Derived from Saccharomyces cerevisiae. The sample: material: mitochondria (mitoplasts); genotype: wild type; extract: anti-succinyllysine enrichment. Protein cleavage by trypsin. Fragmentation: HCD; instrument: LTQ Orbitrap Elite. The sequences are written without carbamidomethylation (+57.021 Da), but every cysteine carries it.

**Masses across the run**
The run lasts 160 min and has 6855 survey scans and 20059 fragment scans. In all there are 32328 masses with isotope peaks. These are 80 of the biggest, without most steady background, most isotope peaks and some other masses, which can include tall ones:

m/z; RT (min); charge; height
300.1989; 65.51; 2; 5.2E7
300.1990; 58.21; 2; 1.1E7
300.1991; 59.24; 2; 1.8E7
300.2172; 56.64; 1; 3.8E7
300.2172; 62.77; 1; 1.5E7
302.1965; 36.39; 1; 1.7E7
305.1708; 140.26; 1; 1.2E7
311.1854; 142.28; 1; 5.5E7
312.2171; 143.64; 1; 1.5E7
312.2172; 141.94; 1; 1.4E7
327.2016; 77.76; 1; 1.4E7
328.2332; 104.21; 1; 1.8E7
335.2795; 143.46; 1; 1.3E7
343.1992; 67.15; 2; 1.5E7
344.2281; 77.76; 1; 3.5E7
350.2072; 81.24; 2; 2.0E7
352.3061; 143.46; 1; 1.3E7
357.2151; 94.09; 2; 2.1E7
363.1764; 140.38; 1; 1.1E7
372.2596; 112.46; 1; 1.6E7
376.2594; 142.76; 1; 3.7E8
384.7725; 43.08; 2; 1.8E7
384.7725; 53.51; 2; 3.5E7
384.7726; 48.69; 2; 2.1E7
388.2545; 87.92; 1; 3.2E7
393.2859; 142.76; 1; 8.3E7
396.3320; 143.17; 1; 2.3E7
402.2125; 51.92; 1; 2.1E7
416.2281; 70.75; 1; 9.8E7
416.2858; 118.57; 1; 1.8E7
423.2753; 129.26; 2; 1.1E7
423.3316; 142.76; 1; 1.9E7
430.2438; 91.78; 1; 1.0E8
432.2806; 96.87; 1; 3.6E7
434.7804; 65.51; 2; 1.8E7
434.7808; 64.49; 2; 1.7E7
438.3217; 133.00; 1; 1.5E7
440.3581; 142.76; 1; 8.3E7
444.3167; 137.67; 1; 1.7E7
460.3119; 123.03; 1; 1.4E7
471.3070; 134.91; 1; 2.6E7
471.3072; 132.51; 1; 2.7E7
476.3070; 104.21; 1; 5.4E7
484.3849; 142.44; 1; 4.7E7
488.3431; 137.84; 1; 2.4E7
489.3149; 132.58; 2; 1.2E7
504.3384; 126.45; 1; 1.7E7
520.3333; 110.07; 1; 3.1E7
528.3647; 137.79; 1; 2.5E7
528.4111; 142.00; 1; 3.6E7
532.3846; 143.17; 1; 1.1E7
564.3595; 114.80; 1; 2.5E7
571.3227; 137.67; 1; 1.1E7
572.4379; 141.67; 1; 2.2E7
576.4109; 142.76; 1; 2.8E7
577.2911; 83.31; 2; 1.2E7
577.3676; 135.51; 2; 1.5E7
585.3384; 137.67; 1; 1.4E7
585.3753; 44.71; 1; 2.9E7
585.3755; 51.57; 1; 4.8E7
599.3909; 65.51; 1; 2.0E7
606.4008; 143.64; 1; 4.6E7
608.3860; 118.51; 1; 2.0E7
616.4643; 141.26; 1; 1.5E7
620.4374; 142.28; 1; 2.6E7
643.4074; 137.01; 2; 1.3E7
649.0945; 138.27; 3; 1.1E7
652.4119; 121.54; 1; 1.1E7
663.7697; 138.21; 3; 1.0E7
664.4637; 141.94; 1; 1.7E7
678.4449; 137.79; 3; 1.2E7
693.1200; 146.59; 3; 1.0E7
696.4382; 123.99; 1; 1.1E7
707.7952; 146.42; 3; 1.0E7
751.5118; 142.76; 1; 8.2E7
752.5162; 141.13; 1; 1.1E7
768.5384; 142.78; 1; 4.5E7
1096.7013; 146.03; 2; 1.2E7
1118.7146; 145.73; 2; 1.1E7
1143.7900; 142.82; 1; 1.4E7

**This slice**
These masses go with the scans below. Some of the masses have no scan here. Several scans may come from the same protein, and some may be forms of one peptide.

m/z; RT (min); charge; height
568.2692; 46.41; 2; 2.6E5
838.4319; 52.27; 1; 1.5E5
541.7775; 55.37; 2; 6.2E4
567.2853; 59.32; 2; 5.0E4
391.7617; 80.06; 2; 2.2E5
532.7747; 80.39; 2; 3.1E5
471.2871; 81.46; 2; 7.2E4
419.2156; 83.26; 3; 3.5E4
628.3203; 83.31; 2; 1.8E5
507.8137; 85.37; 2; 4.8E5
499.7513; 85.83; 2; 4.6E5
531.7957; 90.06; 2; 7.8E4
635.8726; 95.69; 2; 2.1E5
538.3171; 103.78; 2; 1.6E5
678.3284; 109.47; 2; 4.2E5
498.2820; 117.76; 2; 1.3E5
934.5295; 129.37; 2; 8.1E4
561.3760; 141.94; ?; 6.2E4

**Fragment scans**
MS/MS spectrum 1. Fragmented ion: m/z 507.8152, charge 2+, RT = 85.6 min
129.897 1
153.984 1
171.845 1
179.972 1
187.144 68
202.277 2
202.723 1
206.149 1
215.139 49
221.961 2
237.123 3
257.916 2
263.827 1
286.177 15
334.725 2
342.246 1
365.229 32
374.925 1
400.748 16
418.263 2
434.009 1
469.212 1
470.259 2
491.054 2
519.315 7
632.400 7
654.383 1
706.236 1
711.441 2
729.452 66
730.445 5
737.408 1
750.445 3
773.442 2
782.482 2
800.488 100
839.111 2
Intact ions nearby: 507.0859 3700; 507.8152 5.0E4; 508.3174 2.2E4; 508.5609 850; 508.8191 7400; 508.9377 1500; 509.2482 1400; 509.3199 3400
Putative IDs:
1. TIAPITGTIK (99%)
From: Cytochrome c oxidase subunit 9, mitochondrial (COX9, P07255)
Ion assignments:
187.14 a2
215.14 b2
286.18 b3
365.23 y7++
400.75 y8++
418.26 y4
470.26 internal PITGT
519.32 y5
632.40 y6
654.38 b7
711.44 y7-H2O
729.45 y7
782.48 y8-H2O
800.49 y8

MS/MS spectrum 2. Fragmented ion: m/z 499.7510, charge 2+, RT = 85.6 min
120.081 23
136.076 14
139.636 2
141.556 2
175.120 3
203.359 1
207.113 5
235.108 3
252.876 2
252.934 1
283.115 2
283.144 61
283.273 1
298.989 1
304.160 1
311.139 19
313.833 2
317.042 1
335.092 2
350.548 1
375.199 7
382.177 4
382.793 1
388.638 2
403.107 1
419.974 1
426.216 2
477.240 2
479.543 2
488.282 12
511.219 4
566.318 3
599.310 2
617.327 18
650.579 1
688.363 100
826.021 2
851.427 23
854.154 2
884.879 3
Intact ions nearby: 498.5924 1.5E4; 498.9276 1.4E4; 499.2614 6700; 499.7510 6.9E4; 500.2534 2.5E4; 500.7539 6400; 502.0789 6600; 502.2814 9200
Putative IDs:
1. FYAELAER (99%)
From: Cytochrome c oxidase subunit 9, mitochondrial (COX9, P07255)
Ion assignments:
120.08 immonium F
136.08 immonium Y
175.12 y1
207.11 internal YA-CO
235.11 internal YA
283.14 a2
304.16 y2
311.14 b2
375.20 y3
382.18 b3
426.22 y7++
488.28 y4
511.22 b4
599.31 y5-H2O
617.33 y5
688.36 y6
851.43 y7

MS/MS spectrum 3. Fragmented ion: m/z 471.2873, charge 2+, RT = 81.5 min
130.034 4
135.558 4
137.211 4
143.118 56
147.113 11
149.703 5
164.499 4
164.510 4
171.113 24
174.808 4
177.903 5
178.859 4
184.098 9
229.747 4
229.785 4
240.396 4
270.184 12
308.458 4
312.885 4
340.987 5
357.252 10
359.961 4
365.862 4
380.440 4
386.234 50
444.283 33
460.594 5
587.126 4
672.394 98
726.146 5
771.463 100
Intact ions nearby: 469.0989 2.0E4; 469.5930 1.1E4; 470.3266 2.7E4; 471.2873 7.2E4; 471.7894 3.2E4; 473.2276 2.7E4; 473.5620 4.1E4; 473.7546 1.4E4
Putative IDs:
1. GLVK[Succinyl]SPIK (99%)
From: Alcohol dehydrogenase 1 (ADH1, P00330) (or a close relative)
Ion assignments:
143.12 a2
147.11 y1
171.11 b2
270.18 b3
357.25 y3
386.23 y6++
444.28 y4
672.39 y5
771.46 y6

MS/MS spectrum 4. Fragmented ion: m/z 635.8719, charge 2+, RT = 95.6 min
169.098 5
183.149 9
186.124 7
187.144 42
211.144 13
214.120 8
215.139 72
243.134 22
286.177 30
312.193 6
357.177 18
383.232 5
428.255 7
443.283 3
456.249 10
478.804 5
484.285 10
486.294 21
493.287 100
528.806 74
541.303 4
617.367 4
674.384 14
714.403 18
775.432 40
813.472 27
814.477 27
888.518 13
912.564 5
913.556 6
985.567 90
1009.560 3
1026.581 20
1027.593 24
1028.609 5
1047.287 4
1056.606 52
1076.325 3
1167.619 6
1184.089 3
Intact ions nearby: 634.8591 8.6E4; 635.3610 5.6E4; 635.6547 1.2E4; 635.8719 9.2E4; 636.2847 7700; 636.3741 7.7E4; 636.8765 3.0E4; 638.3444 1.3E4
Against scan 1, this peptide measures about 256.11 Da heavier. Shared peaks include that scan's b2 and b3. Moved by the same mass, divided by the ion's charge: scan 1's y4 to 674.38 (y5 here), y5 to 775.43 (y6 here), y6 to 888.52 (y7 here), y7 to 985.57 (y8 here), y7++ to 493.29 (y8++ here).
Putative IDs:
1. TIAPITGTIK[Succinyl]R (99%)
From: Cytochrome c oxidase subunit 9, mitochondrial (COX9, P07255)
Ion assignments:
169.10 internal AP
183.15 internal PI-CO
187.14 a2
211.14 internal PI
215.14 b2
286.18 b3
312.19 internal PIT
383.23 b4
484.29 y8-H2O++
493.29 y8++
528.81 y9++
617.37 y4
674.38 y5
775.43 y6
888.52 y7
985.57 y8
1056.61 y9

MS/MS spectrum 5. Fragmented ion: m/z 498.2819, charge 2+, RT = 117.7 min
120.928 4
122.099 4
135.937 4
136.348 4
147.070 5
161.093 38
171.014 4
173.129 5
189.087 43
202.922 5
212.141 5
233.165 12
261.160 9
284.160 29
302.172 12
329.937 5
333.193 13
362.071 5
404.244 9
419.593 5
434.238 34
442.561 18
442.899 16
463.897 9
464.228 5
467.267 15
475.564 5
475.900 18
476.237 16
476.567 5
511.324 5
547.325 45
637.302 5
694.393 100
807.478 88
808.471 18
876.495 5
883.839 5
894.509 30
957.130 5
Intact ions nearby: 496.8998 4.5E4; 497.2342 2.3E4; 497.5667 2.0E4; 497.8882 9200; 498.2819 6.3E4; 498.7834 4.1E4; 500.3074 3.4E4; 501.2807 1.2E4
Putative IDs:
1. TSLFITWK (99%)
From: Uncharacterized protein YOR289W (YOR289W, Q12012)
Ion assignments:
161.09 a2
189.09 b2
233.17 internal LF-CO
261.16 internal LF
284.16 b3-H2O
302.17 b3
333.19 y2
404.24 y6++
434.24 y3
547.33 y4
694.39 y5
807.48 y6
876.50 y7-H2O
894.51 y7

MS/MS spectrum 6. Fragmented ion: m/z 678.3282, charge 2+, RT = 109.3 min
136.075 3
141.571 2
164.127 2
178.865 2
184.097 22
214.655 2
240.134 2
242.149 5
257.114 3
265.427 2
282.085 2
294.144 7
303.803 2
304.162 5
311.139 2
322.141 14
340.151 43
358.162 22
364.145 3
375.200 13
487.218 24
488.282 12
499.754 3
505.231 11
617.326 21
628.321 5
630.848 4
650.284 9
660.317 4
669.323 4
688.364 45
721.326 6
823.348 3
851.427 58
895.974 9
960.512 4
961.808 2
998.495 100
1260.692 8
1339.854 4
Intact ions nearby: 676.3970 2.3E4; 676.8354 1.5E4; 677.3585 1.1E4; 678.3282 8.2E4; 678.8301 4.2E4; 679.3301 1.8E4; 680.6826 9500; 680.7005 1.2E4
Relative to scan 2, the neutral mass is about 357.15 Da heavier. Recurring here: scan 2's y2, y3, y4, y5, y6 and y7.
Putative IDs:
1. EK[Succinyl]FYAELAER (99%)
From: Cytochrome c oxidase subunit 9, mitochondrial (COX9, P07255)
Ion assignments:
136.08 immonium Y
304.16 y2
311.14 internal FY
340.15 b2-H2O
358.16 b2
375.20 y3
487.22 b3-H2O
488.28 y4
499.75 y8++
505.23 b3
617.33 y5
650.28 b4-H2O
669.32 precursor-H2O++
688.36 y6
721.33 b5-H2O
851.43 y7
998.50 y8

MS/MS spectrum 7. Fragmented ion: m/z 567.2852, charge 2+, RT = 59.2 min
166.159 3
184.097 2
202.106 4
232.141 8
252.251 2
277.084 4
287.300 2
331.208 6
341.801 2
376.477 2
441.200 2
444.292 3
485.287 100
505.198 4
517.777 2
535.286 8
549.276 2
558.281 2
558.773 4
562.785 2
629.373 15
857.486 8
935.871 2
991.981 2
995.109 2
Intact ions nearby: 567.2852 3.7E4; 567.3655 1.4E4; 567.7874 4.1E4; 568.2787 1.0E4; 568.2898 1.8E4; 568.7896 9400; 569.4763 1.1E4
Putative IDs:
1. M[Oxidation]EK[Succinyl]GQIVGR (99%)
From: Alcohol dehydrogenase 1 (ADH1, P00330)
Ion assignments:
232.14 y2
277.08 b2
331.21 y3
441.20 b3-CH4SO
444.29 y4
505.20 b3
535.29 precursor-CH4SO++
558.28 precursor-H2O++
558.77 precursor-NH3++
629.37 y6
857.49 y7

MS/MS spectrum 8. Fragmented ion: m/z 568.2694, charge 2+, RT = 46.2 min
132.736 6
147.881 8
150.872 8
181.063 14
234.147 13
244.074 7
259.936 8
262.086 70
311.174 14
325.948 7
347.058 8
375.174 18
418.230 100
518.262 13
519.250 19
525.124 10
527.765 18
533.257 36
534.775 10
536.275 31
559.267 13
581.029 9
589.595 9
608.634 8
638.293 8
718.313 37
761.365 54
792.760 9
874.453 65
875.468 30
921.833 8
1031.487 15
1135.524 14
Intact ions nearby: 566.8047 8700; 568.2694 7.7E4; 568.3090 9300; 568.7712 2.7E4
Putative IDs:
1. NM[Oxidation]LK[Succinyl]DPSSK (99%)
From: 2-isopropylmalate synthase (LEU4, P06208)
Ion assignments:
234.15 y2
244.07 b2-H2O
262.09 b2
311.17 b3-CH4SO
375.17 b3
418.23 y4
533.26 y5
559.27 precursor-H2O++
718.31 b5
761.37 y6
874.45 y7
1135.52 precursor

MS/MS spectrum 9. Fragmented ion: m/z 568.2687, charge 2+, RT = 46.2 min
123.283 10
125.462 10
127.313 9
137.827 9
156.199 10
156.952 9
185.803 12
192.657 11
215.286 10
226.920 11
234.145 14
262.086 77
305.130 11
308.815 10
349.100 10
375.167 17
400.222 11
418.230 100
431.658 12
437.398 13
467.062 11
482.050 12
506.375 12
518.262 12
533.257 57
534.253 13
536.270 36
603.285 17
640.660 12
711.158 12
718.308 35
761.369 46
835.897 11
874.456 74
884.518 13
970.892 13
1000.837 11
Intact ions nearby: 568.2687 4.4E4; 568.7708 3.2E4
Same precursor as scan 8 and at about the same time. Recurring here: that scan's b2, b3, b5, y2, y4, y5, y6 and y7.
Putative IDs:
1. NM[Oxidation]LK[Succinyl]DPSSK (99%)
From: 2-isopropylmalate synthase (LEU4, P06208)
Ion assignments:
234.15 y2
262.09 b2
375.17 b3
400.22 y4-H2O
418.23 y4
533.26 y5
536.27 precursor-CH4SO++
603.29 b4
718.31 b5
761.37 y6
874.46 y7

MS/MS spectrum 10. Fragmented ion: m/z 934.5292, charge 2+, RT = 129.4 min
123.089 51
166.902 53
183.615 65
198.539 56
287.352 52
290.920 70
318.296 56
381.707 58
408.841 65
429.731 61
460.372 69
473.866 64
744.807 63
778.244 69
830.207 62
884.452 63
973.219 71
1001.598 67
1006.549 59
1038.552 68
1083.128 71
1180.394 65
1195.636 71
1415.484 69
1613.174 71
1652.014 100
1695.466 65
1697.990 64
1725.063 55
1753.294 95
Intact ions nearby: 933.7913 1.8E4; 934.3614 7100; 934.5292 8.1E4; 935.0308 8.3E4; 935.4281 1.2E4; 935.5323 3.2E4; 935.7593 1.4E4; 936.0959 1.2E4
Putative IDs: unidentified

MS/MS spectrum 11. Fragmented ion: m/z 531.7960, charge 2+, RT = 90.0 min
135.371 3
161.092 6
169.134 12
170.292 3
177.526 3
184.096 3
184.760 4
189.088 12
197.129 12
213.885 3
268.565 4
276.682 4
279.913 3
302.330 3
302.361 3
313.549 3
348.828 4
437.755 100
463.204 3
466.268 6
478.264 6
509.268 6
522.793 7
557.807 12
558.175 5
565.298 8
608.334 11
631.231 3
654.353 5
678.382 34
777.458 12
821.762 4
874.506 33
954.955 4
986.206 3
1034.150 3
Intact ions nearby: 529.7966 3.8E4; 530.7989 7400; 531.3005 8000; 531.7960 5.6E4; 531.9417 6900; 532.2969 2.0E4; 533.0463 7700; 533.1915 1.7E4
Putative IDs:
1. STPVLSPSFK (99%)
From: Altered inheritance of mitochondria protein 19, mitochondrial (AIM19, P40502)
Ion assignments:
161.09 a2
169.13 internal PV-CO
189.09 b2
197.13 internal PV
437.76 y8++
478.26 y4
522.79 precursor-H2O++
565.30 y5
678.38 y6
777.46 y7
874.51 y8

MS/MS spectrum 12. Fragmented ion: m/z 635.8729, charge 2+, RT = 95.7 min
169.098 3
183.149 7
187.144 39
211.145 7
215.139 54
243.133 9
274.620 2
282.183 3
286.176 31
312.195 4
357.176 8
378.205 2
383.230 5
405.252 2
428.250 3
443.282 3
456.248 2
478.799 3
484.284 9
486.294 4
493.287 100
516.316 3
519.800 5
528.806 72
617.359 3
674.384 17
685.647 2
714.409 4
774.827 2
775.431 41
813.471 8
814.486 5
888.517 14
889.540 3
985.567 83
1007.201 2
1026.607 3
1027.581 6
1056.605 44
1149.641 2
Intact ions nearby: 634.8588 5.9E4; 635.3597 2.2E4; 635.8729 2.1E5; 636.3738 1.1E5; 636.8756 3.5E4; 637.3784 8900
The same precursor as scan 4 and at about the same time. Shared peaks include that scan's y4, y5, y6, y7, y8, y8++, y9 and y9++.
Putative IDs:
1. TIAPITGTIK[Succinyl]R (99%)
From: Cytochrome c oxidase subunit 9, mitochondrial (COX9, P07255)
Ion assignments:
169.10 internal AP
183.15 internal PI-CO
187.14 a2
211.15 internal PI
215.14 b2
282.18 internal IAP
286.18 b3
383.23 b4
484.28 y8-H2O++
493.29 y8++
516.32 y3
519.80 y9-H2O++
528.81 y9++
617.36 y4
674.38 y5
775.43 y6
888.52 y7
985.57 y8
1056.61 y9

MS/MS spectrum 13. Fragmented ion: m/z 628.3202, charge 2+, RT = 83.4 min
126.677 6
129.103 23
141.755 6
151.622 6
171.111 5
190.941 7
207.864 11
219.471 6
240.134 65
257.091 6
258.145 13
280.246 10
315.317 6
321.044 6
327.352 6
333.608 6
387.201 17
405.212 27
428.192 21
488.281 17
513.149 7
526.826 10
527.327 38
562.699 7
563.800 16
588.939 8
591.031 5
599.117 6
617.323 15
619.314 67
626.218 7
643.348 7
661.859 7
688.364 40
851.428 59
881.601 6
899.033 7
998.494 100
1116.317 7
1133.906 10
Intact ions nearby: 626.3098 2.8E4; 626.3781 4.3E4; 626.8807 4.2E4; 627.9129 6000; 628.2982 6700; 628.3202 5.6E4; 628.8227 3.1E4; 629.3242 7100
Relative to scan 6, the neutral mass is about 100.02 Da lighter. The peaks in common include that scan's y4, y5, y6, y7 and y8. Moved by the same mass: that scan's b2 to 258.15, b3 to 405.21.
Putative IDs:
1. EKFYAELAER (99%)
From: Cytochrome c oxidase subunit 9, mitochondrial (COX9, P07255)
Ion assignments:
240.13 b2-H2O
258.15 b2
387.20 b3-H2O
405.21 b3
488.28 y4
563.80 y9++
617.32 y5
619.31 precursor-H2O++
688.36 y6
851.43 y7
998.49 y8

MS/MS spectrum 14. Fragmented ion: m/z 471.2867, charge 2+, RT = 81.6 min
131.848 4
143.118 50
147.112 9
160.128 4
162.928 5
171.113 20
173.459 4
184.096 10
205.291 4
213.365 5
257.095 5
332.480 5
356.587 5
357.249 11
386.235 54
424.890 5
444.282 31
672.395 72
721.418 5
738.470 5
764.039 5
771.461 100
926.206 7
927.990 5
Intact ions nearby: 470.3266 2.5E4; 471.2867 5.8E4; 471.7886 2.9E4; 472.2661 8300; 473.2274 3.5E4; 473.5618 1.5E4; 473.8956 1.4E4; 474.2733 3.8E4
The same precursor as scan 3 and at about the same time. The peaks in common include scan 3's b2, y1, y3, y4, y5, y6 and y6++.
Putative IDs:
1. GLVK[Succinyl]SPIK (99%)
From: Alcohol dehydrogenase 1 (ADH1, P00330) (or a close relative)
Ion assignments:
143.12 a2
147.11 y1
171.11 b2
357.25 y3
386.24 y6++
444.28 y4
672.40 y5
771.46 y6

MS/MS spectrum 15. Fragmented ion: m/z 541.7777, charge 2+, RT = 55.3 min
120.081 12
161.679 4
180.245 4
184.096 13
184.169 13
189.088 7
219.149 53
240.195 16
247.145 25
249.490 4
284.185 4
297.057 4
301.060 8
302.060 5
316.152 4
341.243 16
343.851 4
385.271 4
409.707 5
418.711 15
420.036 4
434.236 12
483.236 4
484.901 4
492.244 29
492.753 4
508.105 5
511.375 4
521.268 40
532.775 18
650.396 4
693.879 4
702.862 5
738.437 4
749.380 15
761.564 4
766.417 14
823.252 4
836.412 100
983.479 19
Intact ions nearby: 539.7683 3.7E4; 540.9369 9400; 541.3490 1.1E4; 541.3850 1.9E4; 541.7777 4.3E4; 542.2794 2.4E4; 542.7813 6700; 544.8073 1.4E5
Putative IDs:
1. VFSK[Succinyl]SSTAR (99%)
From: Altered inheritance of mitochondria protein 19, mitochondrial (AIM19, P40502)
Ion assignments:
120.08 immonium F
189.09 internal ST
219.15 a2
247.15 b2
316.15 internal SK[Succinyl]
409.71 y7-H2O++
418.71 y7++
434.24 y4
483.24 y8-H2O++
492.24 y8++
521.27 y5
532.78 precursor-H2O++
749.38 y6
836.41 y7
983.48 y8

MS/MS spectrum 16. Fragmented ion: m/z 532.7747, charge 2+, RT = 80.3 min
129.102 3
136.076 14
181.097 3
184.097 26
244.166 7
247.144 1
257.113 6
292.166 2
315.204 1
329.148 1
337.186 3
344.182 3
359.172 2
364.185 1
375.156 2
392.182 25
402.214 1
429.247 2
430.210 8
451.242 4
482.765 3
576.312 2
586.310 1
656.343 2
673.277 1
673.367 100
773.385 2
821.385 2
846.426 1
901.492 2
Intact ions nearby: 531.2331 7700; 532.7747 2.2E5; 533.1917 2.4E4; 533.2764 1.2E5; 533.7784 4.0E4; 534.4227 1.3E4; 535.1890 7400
Putative IDs:
1. YK[Succinyl]PFNAPK (99%)
From: 2-isopropylmalate synthase (LEU4, P06208)
Ion assignments:
129.10 y1-H2O
136.08 immonium Y
244.17 y2
315.20 y3
337.19 y6++
359.17 internal PFN
364.19 a2
375.16 b2-NH3
392.18 b2
429.25 y4
430.21 internal PFNA
451.24 y7++
576.31 y5
656.34 y6-NH3
673.37 y6
821.39 b6

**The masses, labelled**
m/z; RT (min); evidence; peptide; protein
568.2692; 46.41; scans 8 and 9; NM[Oxidation]LK[Succinyl]DPSSK; LEU4
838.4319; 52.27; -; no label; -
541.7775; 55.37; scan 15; VFSK[Succinyl]SSTAR; AIM19
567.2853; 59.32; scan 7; M[Oxidation]EK[Succinyl]GQIVGR; ADH1
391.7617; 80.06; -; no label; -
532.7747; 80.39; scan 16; YK[Succinyl]PFNAPK; LEU4
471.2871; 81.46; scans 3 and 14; GLVK[Succinyl]SPIK; ADH1 (or a close relative)
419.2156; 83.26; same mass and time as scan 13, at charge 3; EKFYAELAER; COX9
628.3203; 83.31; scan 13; EKFYAELAER; COX9
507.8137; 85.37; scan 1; TIAPITGTIK; COX9
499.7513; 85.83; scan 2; FYAELAER; COX9
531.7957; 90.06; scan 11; STPVLSPSFK; AIM19
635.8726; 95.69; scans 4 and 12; TIAPITGTIK[Succinyl]R; COX9
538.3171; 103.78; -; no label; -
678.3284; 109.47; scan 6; EK[Succinyl]FYAELAER; COX9
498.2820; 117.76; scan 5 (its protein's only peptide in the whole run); TSLFITWK; YOR289W (rests on one peptide)
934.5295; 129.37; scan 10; no label; -
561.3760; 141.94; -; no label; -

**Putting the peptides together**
- Scans 1, 2, 4, 6, 12 and 13: 4 peptides of Cytochrome c oxidase subunit 9, mitochondrial (COX9, P07255). These scans cover residues 2-12 and 45-54 of its 59 residues.
- Scans 3, 7 and 14: 2 peptides of Alcohol dehydrogenase 1 (ADH1, P00330). These scans cover residues 312-319 and 333-341 of its 348 residues. 1 of the peptides could also come from a close relative.
- Scans 8, 9 and 16: 2 peptides of 2-isopropylmalate synthase (LEU4, P06208). These scans cover residues 30-46 of its 619 residues.
- Scans 11 and 15: 2 peptides of Altered inheritance of mitochondria protein 19, mitochondrial (AIM19, P40502). These scans cover residues 40-49 and 65-73 of its 157 residues.